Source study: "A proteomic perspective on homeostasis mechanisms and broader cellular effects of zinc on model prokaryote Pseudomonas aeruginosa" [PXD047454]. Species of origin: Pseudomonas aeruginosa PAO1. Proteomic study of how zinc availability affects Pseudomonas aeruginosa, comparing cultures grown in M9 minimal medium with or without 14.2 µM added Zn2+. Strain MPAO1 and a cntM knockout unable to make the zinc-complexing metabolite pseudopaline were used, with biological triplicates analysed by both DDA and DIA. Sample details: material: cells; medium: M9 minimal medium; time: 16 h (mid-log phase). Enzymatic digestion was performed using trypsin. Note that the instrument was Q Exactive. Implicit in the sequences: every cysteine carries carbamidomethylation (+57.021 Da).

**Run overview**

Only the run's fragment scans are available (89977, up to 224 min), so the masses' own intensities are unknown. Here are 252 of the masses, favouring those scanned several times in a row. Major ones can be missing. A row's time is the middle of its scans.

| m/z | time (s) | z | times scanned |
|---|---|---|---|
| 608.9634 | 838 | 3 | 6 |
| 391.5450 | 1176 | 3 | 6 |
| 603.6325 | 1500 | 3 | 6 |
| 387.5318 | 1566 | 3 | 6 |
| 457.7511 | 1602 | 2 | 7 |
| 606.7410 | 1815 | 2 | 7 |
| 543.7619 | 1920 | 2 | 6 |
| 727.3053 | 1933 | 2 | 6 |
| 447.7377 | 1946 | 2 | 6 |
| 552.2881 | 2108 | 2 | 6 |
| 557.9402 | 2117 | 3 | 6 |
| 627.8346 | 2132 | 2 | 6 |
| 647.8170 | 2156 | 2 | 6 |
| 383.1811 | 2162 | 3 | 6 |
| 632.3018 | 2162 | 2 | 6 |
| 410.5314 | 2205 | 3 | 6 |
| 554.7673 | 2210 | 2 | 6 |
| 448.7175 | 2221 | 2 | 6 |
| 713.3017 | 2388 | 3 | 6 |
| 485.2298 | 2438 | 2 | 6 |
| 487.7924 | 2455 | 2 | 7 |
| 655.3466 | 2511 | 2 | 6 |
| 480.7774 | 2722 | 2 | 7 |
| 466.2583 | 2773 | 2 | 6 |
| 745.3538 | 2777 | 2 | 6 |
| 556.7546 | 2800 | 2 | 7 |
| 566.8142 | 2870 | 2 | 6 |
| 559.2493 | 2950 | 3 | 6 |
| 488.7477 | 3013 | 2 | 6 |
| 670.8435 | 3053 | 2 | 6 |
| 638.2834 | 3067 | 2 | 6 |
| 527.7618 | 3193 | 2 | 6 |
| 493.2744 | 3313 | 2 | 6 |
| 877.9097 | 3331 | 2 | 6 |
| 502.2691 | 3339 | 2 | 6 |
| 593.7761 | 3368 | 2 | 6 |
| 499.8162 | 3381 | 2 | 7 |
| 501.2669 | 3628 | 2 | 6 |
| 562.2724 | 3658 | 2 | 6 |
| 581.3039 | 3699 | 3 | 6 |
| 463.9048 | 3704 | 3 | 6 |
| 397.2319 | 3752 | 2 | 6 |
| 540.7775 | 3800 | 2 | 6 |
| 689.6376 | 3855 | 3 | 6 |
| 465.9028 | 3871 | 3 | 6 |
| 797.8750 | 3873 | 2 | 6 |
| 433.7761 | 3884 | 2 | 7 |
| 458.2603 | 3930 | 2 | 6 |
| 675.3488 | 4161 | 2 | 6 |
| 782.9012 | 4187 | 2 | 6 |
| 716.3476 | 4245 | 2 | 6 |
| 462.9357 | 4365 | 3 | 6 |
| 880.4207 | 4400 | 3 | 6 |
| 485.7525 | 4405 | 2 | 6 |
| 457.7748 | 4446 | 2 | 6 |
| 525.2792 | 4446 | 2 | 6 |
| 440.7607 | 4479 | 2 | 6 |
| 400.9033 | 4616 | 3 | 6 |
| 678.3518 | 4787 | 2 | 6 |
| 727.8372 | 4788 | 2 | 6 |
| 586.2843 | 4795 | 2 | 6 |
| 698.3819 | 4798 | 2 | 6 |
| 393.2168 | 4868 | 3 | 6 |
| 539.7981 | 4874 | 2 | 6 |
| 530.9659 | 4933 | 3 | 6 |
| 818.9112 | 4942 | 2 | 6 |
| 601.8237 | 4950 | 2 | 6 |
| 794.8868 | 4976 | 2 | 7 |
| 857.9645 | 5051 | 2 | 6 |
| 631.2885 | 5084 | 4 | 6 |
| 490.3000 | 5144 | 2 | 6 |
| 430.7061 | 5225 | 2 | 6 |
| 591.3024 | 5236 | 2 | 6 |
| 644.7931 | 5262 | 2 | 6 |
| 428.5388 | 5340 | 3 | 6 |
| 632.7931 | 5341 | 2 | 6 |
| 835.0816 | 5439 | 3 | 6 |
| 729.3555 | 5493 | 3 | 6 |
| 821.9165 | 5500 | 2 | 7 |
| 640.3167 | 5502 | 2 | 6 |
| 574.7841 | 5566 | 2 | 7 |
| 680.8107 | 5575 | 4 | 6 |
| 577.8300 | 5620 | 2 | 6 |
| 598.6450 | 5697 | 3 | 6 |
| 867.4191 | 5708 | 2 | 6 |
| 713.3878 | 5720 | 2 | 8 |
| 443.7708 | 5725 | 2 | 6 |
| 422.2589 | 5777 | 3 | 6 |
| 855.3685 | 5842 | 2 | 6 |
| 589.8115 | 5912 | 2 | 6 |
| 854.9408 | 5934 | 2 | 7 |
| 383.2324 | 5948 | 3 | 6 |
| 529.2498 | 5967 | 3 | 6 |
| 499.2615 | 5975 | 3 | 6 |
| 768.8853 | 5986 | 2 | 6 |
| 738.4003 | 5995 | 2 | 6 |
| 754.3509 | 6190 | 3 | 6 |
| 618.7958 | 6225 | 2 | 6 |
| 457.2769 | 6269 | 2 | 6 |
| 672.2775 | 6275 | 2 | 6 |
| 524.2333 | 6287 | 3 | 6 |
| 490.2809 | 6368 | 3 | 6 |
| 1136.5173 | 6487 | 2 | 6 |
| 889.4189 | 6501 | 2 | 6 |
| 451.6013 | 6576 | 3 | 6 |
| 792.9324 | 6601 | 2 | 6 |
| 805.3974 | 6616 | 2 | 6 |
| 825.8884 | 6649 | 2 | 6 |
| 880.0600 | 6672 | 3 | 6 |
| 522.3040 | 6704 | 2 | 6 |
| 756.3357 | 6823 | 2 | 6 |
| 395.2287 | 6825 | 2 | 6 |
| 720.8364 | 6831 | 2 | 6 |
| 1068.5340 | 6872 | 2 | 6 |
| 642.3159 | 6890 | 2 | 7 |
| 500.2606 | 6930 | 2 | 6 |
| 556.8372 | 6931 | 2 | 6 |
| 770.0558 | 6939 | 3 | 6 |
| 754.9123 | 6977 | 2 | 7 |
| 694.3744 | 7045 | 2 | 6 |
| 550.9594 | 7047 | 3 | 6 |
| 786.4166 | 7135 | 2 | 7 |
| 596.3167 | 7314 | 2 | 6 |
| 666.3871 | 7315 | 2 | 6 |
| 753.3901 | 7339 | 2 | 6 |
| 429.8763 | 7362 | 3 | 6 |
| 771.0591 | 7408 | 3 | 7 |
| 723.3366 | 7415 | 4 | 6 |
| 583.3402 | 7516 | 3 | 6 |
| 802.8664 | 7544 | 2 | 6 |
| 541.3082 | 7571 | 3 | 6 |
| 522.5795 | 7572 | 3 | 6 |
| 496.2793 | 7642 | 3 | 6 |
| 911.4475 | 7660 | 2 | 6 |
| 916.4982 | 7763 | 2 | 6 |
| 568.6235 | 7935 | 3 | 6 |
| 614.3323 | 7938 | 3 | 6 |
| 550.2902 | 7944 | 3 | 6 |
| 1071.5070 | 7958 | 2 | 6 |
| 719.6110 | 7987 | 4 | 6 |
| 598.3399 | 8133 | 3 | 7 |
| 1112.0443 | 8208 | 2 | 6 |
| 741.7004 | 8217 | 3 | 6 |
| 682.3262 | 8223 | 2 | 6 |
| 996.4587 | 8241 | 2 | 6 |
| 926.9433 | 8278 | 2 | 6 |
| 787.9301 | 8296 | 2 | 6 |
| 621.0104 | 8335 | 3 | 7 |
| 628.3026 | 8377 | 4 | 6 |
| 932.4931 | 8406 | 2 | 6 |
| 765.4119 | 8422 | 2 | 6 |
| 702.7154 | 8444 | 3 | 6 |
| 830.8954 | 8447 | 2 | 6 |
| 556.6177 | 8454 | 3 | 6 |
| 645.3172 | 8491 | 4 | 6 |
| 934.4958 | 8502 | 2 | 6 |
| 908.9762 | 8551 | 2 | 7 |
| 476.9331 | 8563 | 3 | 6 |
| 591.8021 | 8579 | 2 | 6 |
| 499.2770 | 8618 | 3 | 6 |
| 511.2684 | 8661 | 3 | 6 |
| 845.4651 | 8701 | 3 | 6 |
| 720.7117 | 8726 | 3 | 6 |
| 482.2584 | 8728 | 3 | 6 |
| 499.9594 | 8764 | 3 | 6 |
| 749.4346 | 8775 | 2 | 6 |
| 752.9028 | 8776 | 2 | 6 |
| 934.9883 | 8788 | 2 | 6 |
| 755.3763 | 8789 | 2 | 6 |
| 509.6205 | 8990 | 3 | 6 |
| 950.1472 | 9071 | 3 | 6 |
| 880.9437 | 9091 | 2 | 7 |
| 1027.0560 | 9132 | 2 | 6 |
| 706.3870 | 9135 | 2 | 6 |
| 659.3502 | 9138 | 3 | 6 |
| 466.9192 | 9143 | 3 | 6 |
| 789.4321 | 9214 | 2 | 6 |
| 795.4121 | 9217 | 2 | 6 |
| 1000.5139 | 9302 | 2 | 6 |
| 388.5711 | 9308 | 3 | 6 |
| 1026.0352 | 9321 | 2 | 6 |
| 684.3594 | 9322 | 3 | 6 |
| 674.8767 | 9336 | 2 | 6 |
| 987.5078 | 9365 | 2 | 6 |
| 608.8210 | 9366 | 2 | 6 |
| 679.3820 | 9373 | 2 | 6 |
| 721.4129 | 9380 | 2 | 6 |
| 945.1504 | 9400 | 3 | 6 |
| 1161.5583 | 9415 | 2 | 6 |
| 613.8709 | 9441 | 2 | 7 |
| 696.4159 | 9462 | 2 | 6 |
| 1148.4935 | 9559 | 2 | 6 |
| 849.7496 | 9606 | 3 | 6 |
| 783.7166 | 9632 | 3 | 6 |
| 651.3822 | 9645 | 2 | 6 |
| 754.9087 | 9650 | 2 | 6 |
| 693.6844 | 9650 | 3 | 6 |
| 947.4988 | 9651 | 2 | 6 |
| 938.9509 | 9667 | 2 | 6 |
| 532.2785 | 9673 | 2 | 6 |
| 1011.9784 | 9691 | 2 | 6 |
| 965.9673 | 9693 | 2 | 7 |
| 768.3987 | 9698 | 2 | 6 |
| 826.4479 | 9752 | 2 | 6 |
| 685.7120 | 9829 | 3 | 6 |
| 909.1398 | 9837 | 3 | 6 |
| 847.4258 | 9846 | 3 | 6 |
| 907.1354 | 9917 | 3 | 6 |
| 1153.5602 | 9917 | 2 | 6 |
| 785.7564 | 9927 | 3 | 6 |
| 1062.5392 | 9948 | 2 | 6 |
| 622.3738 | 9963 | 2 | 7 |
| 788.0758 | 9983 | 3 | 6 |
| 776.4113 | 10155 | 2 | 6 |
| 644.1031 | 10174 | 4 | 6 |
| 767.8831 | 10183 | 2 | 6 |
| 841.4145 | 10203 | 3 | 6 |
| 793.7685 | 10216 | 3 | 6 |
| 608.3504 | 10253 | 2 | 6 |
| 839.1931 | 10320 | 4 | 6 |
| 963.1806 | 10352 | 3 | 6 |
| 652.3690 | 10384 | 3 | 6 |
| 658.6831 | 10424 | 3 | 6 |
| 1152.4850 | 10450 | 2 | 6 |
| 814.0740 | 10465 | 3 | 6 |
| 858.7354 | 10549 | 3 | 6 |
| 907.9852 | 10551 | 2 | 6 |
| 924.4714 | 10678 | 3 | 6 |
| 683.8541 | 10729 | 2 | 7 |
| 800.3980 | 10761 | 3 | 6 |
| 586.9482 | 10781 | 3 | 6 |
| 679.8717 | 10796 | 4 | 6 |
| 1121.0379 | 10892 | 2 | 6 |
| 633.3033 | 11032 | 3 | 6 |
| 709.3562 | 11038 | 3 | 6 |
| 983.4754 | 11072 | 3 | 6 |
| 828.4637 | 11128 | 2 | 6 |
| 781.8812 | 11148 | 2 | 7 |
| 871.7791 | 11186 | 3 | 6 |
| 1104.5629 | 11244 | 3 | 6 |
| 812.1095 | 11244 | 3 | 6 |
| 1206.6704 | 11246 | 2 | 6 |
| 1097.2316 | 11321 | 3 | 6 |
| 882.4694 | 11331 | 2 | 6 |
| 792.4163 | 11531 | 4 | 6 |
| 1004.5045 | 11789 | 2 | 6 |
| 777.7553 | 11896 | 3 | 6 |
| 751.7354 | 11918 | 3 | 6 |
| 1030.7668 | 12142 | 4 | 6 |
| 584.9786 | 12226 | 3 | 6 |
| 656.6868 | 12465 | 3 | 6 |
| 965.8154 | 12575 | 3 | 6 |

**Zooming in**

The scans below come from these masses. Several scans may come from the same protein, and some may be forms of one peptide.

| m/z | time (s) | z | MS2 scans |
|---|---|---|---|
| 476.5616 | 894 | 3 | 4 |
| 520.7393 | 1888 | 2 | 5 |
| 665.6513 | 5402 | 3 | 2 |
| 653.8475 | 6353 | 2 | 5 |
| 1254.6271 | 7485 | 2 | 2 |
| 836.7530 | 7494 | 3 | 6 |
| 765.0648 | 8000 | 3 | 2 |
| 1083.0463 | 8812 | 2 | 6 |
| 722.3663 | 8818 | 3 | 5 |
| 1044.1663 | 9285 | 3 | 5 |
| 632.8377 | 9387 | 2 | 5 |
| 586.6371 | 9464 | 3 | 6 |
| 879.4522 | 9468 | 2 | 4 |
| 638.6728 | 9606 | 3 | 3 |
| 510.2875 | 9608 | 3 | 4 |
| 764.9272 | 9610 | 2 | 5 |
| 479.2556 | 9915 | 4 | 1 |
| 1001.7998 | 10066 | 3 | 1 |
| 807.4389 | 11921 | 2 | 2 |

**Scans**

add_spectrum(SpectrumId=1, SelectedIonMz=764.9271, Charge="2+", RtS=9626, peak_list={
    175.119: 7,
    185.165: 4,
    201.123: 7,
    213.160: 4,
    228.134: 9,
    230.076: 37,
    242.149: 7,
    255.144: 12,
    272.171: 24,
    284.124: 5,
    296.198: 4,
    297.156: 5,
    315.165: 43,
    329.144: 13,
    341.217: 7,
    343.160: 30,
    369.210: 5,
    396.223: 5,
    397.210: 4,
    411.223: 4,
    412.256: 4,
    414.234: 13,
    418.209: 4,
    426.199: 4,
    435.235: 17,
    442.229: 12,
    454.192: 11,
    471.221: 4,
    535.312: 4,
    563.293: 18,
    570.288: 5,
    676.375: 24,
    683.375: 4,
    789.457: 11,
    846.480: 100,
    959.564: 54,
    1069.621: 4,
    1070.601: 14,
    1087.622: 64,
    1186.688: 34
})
Match: GGDIVQLGLLQYPR, 99%
Source protein: Membrane protein insertase YidC (yidC, Q9HT06)
Assigned peaks: 175.12 -> y(1), 185.17 -> internal IV-CO, 213.16 -> internal IV, 228.13 -> internal VQ, 230.08 -> b(3), 242.15 -> internal QL, 255.14 -> y(2)-NH3, 272.17 -> y(2), 315.17 -> a(4), 341.22 -> internal IVQ, 343.16 -> b(4), 412.26 -> internal QLGL, 414.23 -> a(5), 418.21 -> y(3)-NH3, 435.24 -> y(3), 442.23 -> b(5), 563.29 -> y(4), 570.29 -> b(6), 676.38 -> y(5), 683.38 -> b(7), 789.46 -> y(6), 846.48 -> y(7), 959.56 -> y(8), 1070.60 -> y(9)-NH3, 1087.62 -> y(9), 1186.69 -> y(10)

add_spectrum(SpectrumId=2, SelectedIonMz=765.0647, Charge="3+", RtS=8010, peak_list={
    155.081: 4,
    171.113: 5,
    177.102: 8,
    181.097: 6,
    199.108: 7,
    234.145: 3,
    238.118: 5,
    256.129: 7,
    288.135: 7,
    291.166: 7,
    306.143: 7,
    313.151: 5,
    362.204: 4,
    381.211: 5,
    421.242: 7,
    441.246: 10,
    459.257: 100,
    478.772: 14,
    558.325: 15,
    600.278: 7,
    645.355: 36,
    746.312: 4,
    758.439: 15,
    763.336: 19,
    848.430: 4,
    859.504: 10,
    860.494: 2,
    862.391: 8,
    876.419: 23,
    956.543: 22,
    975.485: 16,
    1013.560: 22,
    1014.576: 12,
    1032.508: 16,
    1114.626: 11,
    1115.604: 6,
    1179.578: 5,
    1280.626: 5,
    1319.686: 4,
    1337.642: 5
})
Match: KDGQGNYIVGFTGPTLSVPAGSK, 99%
Source protein: Membrane protein insertase YidC (yidC, Q9HT06)
Assigned peaks: 155.08 -> internal GP, 171.11 -> internal PT-CO, 181.10 -> internal PT-H2O, 199.11 -> internal PT, 234.15 -> y(2), 238.12 -> internal TGP-H2O, 256.13 -> internal TGP, 288.14 -> internal GFT-H2O, 291.17 -> y(3), 306.14 -> internal GFT, 313.15 -> internal PAGS, 362.20 -> y(4), 421.24 -> y(9)-H2O(2+), 441.25 -> y(5)-H2O, 459.26 -> y(5), 478.77 -> y(10)(2+), 558.33 -> y(6), 600.28 -> b(6), 645.36 -> y(7), 746.31 -> b(7)-NH3, 758.44 -> y(8), 763.34 -> b(7), 848.43 -> a(8), 876.42 -> b(8), 956.54 -> y(10), 975.49 -> b(9), 1013.56 -> y(11), 1032.51 -> b(10), 1179.58 -> b(11), 1280.63 -> b(12), 1337.64 -> b(13)

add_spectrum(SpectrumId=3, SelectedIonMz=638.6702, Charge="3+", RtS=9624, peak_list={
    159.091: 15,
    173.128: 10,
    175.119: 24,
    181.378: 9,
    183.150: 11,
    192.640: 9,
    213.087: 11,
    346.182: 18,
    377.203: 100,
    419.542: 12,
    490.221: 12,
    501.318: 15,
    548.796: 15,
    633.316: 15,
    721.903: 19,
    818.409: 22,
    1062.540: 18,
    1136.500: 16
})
Match: RLDRPDVPFPLFDNGR, 90%
Source protein: Membrane protein insertase YidC (yidC, Q9HT06)
Assigned peaks: 175.12 -> y(1), 213.09 -> internal PD, 346.18 -> y(3), 377.20 -> b(6)(2+), 548.80 -> b(9)(2+), 818.41 -> y(7), 1062.54 -> y(9)

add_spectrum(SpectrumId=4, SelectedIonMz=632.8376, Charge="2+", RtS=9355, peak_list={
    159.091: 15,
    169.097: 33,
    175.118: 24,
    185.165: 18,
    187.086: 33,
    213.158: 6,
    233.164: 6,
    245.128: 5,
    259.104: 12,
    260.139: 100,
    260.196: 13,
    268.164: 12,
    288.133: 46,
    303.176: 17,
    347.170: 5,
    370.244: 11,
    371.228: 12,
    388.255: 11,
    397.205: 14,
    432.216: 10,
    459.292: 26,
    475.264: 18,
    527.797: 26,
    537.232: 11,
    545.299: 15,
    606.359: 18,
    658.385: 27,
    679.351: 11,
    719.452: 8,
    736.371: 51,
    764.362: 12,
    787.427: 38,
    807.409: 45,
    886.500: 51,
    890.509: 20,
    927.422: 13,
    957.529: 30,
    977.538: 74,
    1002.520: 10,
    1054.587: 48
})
Match: TWSGNLFAQLK, 99%
Source protein: Membrane protein insertase YidC (yidC, Q9HT06)
Assigned peaks: 159.09 -> imm W, 259.10 -> internal SGN, 260.14 -> a(2), 260.20 -> y(2), 288.13 -> b(2), 347.17 -> a(3), 370.24 -> y(3)-H2O, 371.23 -> y(3)-NH3, 388.26 -> y(3), 459.29 -> y(4), 606.36 -> y(5), 890.51 -> y(8), 977.54 -> y(9)

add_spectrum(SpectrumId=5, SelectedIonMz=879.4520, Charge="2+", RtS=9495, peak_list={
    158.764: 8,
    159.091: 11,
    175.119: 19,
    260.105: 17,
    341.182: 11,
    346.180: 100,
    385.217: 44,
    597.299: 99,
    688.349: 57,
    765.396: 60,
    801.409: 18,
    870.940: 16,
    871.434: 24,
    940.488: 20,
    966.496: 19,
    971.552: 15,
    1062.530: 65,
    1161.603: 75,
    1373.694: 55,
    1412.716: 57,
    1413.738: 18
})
Relative to scan 3, the neutral mass is about 156.10 Da lighter. The peaks in common include scan 3's y(1), y(3) and y(9).
Match: LDRPDVPFPLFDNGR, 99%
Source protein: Membrane protein insertase YidC (yidC, Q9HT06)
Assigned peaks: 175.12 -> y(1), 346.18 -> y(3), 385.22 -> b(3), 597.30 -> b(5), 765.40 -> y(13)(2+), 870.94 -> precursor-NH3(2+), 871.43 -> precursor-NH3(2+) M+1, 940.49 -> b(8), 1062.53 -> y(9), 1161.60 -> y(10), 1373.69 -> y(12), 1412.72 -> b(12)

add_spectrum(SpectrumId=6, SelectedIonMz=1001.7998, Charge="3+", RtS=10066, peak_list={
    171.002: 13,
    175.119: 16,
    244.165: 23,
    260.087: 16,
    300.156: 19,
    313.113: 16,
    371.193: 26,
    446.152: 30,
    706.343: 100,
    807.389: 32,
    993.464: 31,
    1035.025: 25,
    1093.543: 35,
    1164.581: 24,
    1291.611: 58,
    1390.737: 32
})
Match: DGSADPSSTTATGVSTYLGAAVWTPDSPYK with an M+1 precursor, 60%
Source protein: Membrane protein insertase YidC (yidC, Q9HT06), if the peptide is right
Assigned peaks: 260.09 -> b(3), 313.11 -> b(4)-H2O, 446.15 -> b(5), 706.34 -> y(6), 807.39 -> y(7), 993.46 -> y(8)

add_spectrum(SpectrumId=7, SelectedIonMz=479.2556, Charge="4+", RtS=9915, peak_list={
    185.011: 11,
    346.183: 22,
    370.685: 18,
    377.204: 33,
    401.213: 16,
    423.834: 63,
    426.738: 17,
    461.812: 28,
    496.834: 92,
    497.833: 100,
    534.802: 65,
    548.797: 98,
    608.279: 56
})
The same neutral mass as scan 3, at another charge, but 5 min later. The peaks in common include scan 3's b(6)(2+), b(9)(2+) and y(3).
Match: RLDRPDVPFPLFDNGR, 90%
Source protein: Membrane protein insertase YidC (yidC, Q9HT06)
Assigned peaks: 346.18 -> y(3), 377.20 -> b(6)(2+), 426.74 -> b(7)(2+), 548.80 -> b(9)(2+), 608.28 -> y(5)

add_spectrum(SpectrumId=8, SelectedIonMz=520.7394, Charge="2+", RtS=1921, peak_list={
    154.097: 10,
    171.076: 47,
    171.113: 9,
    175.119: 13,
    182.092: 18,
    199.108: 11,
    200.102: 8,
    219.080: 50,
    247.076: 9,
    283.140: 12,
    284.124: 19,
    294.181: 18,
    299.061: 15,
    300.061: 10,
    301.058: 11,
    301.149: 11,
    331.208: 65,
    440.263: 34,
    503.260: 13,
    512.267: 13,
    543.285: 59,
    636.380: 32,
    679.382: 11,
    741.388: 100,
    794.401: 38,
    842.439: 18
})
Match: DMDKEQFK, 55%
Source protein: Membrane protein insertase YidC (yidC, Q9HT06), if the peptide is right
Assigned peaks: 219.08 -> a(2), 247.08 -> b(2), 294.18 -> y(2), 679.38 -> y(5), 794.40 -> y(6)
Likely interfering peptide: QATPTPDGVR [z=2] - 175.12 -> y(1), 200.10 -> b(2), 301.15 -> b(3), 331.21 -> y(3), 543.29 -> y(5), 741.39 -> y(7), 842.44 -> y(8)

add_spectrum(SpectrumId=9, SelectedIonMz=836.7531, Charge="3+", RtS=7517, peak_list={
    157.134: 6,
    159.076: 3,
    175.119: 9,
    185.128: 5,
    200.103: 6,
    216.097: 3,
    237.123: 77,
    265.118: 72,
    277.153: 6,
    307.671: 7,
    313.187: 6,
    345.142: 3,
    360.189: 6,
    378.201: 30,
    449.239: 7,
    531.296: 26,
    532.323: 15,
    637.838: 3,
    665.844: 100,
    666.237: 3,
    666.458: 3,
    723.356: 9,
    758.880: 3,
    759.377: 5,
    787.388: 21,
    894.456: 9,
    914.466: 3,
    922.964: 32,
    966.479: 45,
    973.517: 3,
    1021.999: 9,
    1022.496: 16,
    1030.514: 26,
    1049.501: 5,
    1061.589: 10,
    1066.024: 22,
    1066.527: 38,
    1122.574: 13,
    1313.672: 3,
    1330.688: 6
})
Match: TYLAQSGLTGADGPDASSAGRPLFR, 99%
Source protein: Membrane protein insertase YidC (yidC, Q9HT06)
Assigned peaks: 157.13 -> internal LA-CO, 159.08 -> internal TG, 175.12 -> y(1), 185.13 -> internal LA, 200.10 -> internal AQ, 216.10 -> internal QS, 237.12 -> a(2), 265.12 -> b(2), 277.15 -> internal YL, 313.19 -> internal LAQ, 345.14 -> internal TGAD, 360.19 -> b(3)-H2O, 378.20 -> b(3), 449.24 -> b(4), 531.30 -> y(10)(2+), 532.32 -> y(4), 665.84 -> y(13)(2+), 723.36 -> y(14)(2+), 758.88 -> y(15)(2+), 759.38 -> y(15)(2+) M+1, 787.39 -> y(16)(2+), 894.46 -> y(18)(2+), 922.96 -> y(19)(2+), 966.48 -> y(20)(2+), 973.52 -> y(9)-NH3, 1022.00 -> y(21)-NH3(2+), 1022.50 -> y(21)-NH3(2+) M+1, 1030.51 -> y(21)(2+), 1061.59 -> y(10), 1066.02 -> y(22)(2+), 1066.53 -> y(22)(2+) M+1, 1122.57 -> y(23)(2+), 1313.67 -> y(13)-NH3, 1330.69 -> y(13)

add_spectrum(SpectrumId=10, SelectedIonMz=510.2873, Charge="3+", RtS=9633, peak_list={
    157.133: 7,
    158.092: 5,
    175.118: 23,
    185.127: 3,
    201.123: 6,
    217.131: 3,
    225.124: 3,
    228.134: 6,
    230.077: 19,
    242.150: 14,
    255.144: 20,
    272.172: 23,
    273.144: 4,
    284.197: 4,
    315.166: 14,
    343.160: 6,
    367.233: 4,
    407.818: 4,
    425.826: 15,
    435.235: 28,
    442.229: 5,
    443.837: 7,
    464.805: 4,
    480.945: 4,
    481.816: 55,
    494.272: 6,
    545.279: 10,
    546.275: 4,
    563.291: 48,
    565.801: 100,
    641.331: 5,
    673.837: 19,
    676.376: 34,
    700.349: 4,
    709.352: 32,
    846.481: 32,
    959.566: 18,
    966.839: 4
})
The same neutral mass as scan 1, in a different charge state and at about the same time. Recurring here: that scan's b(5), y(1), y(2), y(3), y(4), y(5), y(7) and y(8).
Match: GGDIVQLGLLQYPR, 99%
Source protein: Membrane protein insertase YidC (yidC, Q9HT06)
Assigned peaks: 158.09 -> y(1)-NH3, 175.12 -> y(1), 228.13 -> internal VQ, 230.08 -> b(3), 242.15 -> internal QL, 255.14 -> y(2)-NH3, 272.17 -> y(2), 284.20 -> internal LGL, 315.17 -> a(4), 343.16 -> b(4), 435.24 -> y(3), 442.23 -> b(5), 545.28 -> y(4)-H2O, 563.29 -> y(4), 676.38 -> y(5), 846.48 -> y(7), 959.57 -> y(8)

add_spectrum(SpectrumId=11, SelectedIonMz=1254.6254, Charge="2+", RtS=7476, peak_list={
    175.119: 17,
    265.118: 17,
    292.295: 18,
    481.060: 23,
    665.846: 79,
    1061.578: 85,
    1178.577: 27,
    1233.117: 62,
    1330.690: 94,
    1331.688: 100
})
The same neutral mass as scan 9, at another charge. Recurring here: that scan's b(2), y(1), y(10), y(13) and y(13)(2+).
Match: TYLAQSGLTGADGPDASSAGRPLFR, 60%
Source protein: Membrane protein insertase YidC (yidC, Q9HT06), if the peptide is right
Assigned peaks: 175.12 -> y(1), 265.12 -> b(2), 665.85 -> y(13)(2+), 1061.58 -> y(10), 1178.58 -> b(12), 1330.69 -> y(13), 1331.69 -> y(13) M+1

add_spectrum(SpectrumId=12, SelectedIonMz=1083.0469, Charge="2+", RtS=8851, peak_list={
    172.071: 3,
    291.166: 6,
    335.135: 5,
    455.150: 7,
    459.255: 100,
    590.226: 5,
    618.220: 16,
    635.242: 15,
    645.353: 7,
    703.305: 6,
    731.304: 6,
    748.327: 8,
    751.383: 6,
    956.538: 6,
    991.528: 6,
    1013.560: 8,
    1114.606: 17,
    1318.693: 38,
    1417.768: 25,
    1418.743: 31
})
Against scan 2, this peptide measures about 128.09 Da lighter. The peaks in common include that scan's y(3), y(5), y(7), y(10) and y(11). Moved by the same mass: that scan's b(7) to 635.24 (b(6) here), b(8) to 748.33 (b(7) here).
Match: DGQGNYIVGFTGPTLSVPAGSK, 90%
Source protein: Membrane protein insertase YidC (yidC, Q9HT06)
Assigned peaks: 172.07 -> internal GN, 291.17 -> y(3), 335.14 -> internal GNY, 455.15 -> b(5)-NH3, 459.26 -> y(5), 618.22 -> b(6)-NH3, 635.24 -> b(6), 645.35 -> y(7), 731.30 -> b(7)-NH3, 748.33 -> b(7), 956.54 -> y(10), 1013.56 -> y(11), 1114.61 -> y(12), 1318.69 -> y(14), 1417.77 -> y(15)

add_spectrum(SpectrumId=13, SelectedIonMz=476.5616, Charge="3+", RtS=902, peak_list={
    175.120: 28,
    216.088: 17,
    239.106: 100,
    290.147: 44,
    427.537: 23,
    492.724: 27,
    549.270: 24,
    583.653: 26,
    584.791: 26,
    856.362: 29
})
Match: MQAIKEQHGDDR, 99%
Source protein: Membrane protein insertase YidC (yidC, Q9HT06)
Assigned peaks: 175.12 -> y(1), 290.15 -> y(2), 492.72 -> y(8)(2+), 549.27 -> y(9)(2+), 584.79 -> y(10)(2+), 856.36 -> y(7)

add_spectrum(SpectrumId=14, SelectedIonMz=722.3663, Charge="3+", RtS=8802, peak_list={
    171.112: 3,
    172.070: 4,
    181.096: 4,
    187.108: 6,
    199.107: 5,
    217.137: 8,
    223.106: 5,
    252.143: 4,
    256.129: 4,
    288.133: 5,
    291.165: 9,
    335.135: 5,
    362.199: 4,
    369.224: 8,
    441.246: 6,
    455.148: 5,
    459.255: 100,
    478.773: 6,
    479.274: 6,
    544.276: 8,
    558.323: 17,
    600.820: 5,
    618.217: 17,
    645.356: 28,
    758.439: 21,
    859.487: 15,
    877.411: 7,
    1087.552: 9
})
The same neutral mass as scan 12, in a different charge state. Shared peaks include scan 12's y(3), y(5) and y(7).
Match: DGQGNYIVGFTGPTLSVPAGSK, 90%
Source protein: Membrane protein insertase YidC (yidC, Q9HT06)
Assigned peaks: 171.11 -> internal PT-CO, 172.07 -> internal GN, 181.10 -> internal PT-H2O, 187.11 -> internal SV, 199.11 -> internal PT, 256.13 -> internal TGP, 291.17 -> y(3), 335.14 -> internal GNY, 362.20 -> y(4), 441.25 -> y(5)-H2O, 455.15 -> b(5)-NH3, 459.26 -> y(5), 478.77 -> y(10)(2+), 479.27 -> y(10)(2+) M+1, 558.32 -> y(6), 618.22 -> b(6)-NH3, 645.36 -> y(7), 758.44 -> y(8), 859.49 -> y(9)

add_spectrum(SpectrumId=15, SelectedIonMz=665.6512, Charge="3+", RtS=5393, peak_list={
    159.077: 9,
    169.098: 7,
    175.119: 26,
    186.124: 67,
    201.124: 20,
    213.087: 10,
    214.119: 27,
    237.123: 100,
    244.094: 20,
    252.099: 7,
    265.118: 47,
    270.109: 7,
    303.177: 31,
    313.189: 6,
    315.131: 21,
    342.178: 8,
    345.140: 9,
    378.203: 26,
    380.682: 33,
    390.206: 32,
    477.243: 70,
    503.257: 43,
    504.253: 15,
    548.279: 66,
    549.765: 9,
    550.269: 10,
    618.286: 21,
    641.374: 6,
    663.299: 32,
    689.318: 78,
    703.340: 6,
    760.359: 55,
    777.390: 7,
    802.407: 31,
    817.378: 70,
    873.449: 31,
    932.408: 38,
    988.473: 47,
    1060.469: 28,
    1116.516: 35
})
Relative to scan 9, this peptide measures about 513.31 Da lighter. The peaks in common include scan 9's b(2), b(3) and y(1). Shifted by that mass: scan 9's y(10) to 548.28 (y(6) here), y(13) to 817.38 (y(9) here).
Match: TYLAQSGLTGADGPDASSAGR, 99%
Source protein: Membrane protein insertase YidC (yidC, Q9HT06)
Assigned peaks: 159.08 -> internal TG, 175.12 -> y(1), 213.09 -> internal PD, 237.12 -> a(2), 244.09 -> internal GAD, 265.12 -> b(2), 270.11 -> internal DGP, 303.18 -> y(3), 313.19 -> internal LAQ, 345.14 -> internal TGAD, 378.20 -> b(3), 380.68 -> y(8)(2+), 390.21 -> y(4), 477.24 -> y(5), 548.28 -> y(6), 663.30 -> y(7), 703.34 -> b(7)-H2O, 760.36 -> y(8), 817.38 -> y(9), 932.41 -> y(10), 1060.47 -> y(12)

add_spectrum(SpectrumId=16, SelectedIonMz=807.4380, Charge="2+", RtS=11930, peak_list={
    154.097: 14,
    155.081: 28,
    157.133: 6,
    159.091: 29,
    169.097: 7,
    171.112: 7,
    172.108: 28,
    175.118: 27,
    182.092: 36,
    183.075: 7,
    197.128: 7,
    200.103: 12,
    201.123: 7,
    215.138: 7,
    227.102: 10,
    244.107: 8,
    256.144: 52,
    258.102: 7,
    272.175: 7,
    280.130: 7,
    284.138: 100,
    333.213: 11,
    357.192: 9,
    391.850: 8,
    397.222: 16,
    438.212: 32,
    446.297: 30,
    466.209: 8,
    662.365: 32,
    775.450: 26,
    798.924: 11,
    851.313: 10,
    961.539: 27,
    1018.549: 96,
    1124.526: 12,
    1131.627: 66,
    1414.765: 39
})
Match: QAPWLGWITDLSVK, 99%
Source protein: Membrane protein insertase YidC (yidC, Q9HT06)
Assigned peaks: 159.09 -> imm W, 169.10 -> internal AP, 171.11 -> internal LG, 172.11 -> a(2), 182.09 -> b(2)-H2O, 183.08 -> b(2)-NH3, 197.13 -> internal IT-H2O, 200.10 -> b(2), 201.12 -> internal LS, 215.14 -> internal IT, 244.11 -> internal GW, 256.14 -> internal PW-CO, 280.13 -> b(3)-NH3, 284.14 -> internal PW, 333.21 -> y(3), 357.19 -> internal WLG, 397.22 -> internal PWL, 446.30 -> y(4), 466.21 -> b(4)-NH3, 662.37 -> y(6), 775.45 -> y(7), 798.92 -> precursor-NH3(2+), 961.54 -> y(8), 1018.55 -> y(9), 1131.63 -> y(10), 1414.77 -> y(12)

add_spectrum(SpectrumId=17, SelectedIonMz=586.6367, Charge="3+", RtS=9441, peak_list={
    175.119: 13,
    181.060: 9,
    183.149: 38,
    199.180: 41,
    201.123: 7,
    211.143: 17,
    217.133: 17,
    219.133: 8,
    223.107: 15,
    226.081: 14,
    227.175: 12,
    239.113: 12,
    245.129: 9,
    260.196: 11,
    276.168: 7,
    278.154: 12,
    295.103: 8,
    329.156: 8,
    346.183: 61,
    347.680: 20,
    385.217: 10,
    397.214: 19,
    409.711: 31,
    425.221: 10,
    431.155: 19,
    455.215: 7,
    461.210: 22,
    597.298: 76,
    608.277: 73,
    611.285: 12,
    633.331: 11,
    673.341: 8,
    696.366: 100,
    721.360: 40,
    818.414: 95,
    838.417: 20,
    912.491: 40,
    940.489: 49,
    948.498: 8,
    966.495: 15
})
Same neutral mass as scan 5, in a different charge state. The peaks in common include that scan's b(3), b(5), b(8), y(1) and y(3).
Match: LDRPDVPFPLFDNGR, 99%
Source protein: Membrane protein insertase YidC (yidC, Q9HT06)
Assigned peaks: 175.12 -> y(1), 183.15 -> internal PL-CO, 201.12 -> a(2), 211.14 -> internal PL, 217.13 -> internal PF-CO, 245.13 -> internal PF, 329.16 -> y(3)-NH3, 346.18 -> y(3), 385.22 -> b(3), 397.21 -> b(7)(2+), 409.71 -> y(7)(2+), 461.21 -> y(4), 597.30 -> b(5), 608.28 -> y(5), 696.37 -> b(6), 721.36 -> y(6), 818.41 -> y(7), 912.49 -> a(8), 940.49 -> b(8)

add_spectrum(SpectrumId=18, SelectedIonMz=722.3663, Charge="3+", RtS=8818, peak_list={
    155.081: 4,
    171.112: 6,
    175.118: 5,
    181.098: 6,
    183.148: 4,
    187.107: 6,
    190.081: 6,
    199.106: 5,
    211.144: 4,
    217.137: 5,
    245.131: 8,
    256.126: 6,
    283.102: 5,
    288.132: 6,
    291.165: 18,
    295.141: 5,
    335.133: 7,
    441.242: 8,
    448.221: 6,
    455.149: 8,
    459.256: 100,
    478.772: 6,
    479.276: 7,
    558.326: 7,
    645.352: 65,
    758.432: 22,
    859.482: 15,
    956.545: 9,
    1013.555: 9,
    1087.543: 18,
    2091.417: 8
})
Same precursor as scan 14 and at about the same time. Recurring here: scan 14's y(3), y(5), y(6), y(7), y(8), y(9) and y(10)(2+).
Match: DGQGNYIVGFTGPTLSVPAGSK, 90%
Source protein: Membrane protein insertase YidC (yidC, Q9HT06)
Assigned peaks: 155.08 -> internal GP, 171.11 -> internal PT-CO, 181.10 -> internal PT-H2O, 187.11 -> internal SV, 199.11 -> internal PT, 256.13 -> internal TGP, 283.10 -> b(3)-H2O, 291.17 -> y(3), 335.13 -> internal GNY, 441.24 -> y(5)-H2O, 448.22 -> internal GNYI, 455.15 -> b(5)-NH3, 459.26 -> y(5), 478.77 -> y(10)(2+), 479.28 -> y(10)(2+) M+1, 558.33 -> y(6), 645.35 -> y(7), 758.43 -> y(8), 859.48 -> y(9), 956.55 -> y(10), 1013.56 -> y(11)

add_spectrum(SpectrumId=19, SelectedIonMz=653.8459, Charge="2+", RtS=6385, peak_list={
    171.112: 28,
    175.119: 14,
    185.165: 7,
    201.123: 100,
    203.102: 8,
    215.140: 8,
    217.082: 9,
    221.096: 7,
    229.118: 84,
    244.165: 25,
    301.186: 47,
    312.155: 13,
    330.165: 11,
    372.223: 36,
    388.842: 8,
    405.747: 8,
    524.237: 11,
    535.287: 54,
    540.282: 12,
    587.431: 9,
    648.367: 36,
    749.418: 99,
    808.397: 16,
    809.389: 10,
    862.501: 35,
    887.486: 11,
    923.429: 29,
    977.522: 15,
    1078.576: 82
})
Match: VETDLTLYAGPK, 99%
Source protein: Membrane protein insertase YidC (yidC, Q9HT06)
Assigned peaks: 201.12 -> a(2), 215.14 -> internal LT, 217.08 -> internal TD, 229.12 -> b(2), 244.17 -> y(2), 301.19 -> y(3), 312.16 -> b(3)-H2O, 330.17 -> b(3), 372.22 -> y(4), 535.29 -> y(5), 648.37 -> y(6), 749.42 -> y(7), 862.50 -> y(8), 977.52 -> y(9), 1078.58 -> y(10)

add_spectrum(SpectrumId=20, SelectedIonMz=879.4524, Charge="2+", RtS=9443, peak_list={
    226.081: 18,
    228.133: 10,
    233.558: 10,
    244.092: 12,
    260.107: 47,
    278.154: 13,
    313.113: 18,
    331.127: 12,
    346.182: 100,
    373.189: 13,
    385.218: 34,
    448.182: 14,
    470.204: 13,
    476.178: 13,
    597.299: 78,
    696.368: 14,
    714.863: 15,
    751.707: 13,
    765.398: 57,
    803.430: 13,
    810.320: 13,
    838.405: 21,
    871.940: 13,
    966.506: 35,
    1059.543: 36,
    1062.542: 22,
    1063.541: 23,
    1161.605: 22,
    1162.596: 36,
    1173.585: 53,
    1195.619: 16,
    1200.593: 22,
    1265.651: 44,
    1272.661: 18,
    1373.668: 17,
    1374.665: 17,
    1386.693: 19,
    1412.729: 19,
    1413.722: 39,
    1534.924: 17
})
Same precursor as scan 5. Recurring here: scan 5's b(3), b(5), b(12), y(3), y(9), y(10), y(12) and y(13)(2+).
Match: LDRPDVPFPLFDNGR, 90%
Source protein: Membrane protein insertase YidC (yidC, Q9HT06)
Assigned peaks: 346.18 -> y(3), 385.22 -> b(3), 597.30 -> b(5), 696.37 -> b(6), 765.40 -> y(13)(2+), 1062.54 -> y(9), 1063.54 -> y(9) M+1, 1161.61 -> y(10), 1373.67 -> y(12), 1374.67 -> y(12) M+1, 1412.73 -> b(12)

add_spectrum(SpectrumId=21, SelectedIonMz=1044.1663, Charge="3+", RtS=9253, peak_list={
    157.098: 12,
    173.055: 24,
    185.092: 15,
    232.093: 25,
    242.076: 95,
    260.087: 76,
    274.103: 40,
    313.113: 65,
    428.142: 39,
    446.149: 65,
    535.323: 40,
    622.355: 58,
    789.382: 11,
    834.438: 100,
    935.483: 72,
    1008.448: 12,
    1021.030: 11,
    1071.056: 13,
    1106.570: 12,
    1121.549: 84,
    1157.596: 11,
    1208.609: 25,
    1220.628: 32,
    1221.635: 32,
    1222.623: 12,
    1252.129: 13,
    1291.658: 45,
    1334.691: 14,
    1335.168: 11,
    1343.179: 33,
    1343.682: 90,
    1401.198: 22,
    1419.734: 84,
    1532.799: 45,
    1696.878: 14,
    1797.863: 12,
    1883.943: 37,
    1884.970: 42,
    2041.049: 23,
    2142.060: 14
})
Match: DGSADPSSTTATGVSTYLGAAVWTPDSPYKK, 99%
Source protein: Membrane protein insertase YidC (yidC, Q9HT06)
Assigned peaks: 157.10 -> internal GV, 173.06 -> b(2), 185.09 -> internal PS, 232.09 -> a(3), 242.08 -> b(3)-H2O, 260.09 -> b(3), 274.10 -> internal SAD, 313.11 -> b(4)-H2O, 428.14 -> b(5)-H2O, 446.15 -> b(5), 535.32 -> y(4), 622.36 -> y(5), 834.44 -> y(7), 935.48 -> y(8), 1071.06 -> y(20)(2+), 1106.57 -> y(21)(2+), 1121.55 -> y(9), 1220.63 -> y(10), 1221.64 -> y(10) M+1, 1291.66 -> y(11), 1343.18 -> y(26)(2+), 1343.68 -> y(26)(2+) M+1, 1419.73 -> y(13), 1532.80 -> y(14), 1883.94 -> y(17)

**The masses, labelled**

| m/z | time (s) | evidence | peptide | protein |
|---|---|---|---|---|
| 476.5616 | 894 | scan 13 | MQAIKEQHGDDR | yidC |
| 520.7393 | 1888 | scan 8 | DMDKEQFK (uncertain) | yidC, if the peptide is right |
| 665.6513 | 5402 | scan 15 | TYLAQSGLTGADGPDASSAGR | yidC |
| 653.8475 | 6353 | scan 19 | VETDLTLYAGPK | yidC |
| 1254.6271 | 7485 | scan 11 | TYLAQSGLTGADGPDASSAGRPLFR (uncertain) | yidC, if the peptide is right |
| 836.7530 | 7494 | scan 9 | TYLAQSGLTGADGPDASSAGRPLFR | yidC |
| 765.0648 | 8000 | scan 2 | KDGQGNYIVGFTGPTLSVPAGSK | yidC |
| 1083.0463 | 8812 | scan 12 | DGQGNYIVGFTGPTLSVPAGSK | yidC |
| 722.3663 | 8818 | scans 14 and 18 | DGQGNYIVGFTGPTLSVPAGSK | yidC |
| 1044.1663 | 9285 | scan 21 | DGSADPSSTTATGVSTYLGAAVWTPDSPYKK | yidC |
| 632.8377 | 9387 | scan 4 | TWSGNLFAQLK | yidC |
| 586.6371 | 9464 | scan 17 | LDRPDVPFPLFDNGR | yidC |
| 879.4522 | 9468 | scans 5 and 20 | LDRPDVPFPLFDNGR | yidC |
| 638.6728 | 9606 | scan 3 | RLDRPDVPFPLFDNGR | yidC |
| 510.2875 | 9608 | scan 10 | GGDIVQLGLLQYPR | yidC |
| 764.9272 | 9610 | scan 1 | GGDIVQLGLLQYPR | yidC |
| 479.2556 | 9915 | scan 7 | RLDRPDVPFPLFDNGR | yidC |
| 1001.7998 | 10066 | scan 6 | DGSADPSSTTATGVSTYLGAAVWTPDSPYK with an M+1 precursor (uncertain) | yidC, if the peptide is right |
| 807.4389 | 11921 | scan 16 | QAPWLGWITDLSVK | yidC |

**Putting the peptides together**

- Scans 1, 2, 3, 4, 5, 7, 9, 10, 12, 13, 14, 15, 16, 17, 18, 19, 20 and 21: 12 peptides of Membrane protein insertase YidC (yidC, Q9HT06). These scans cover residues 97-126, 129-153, 228-238, 240-270, 315-349, 427-438 and 485-498 of its 578 residues. Scans 6, 8 and 11 may belong here too.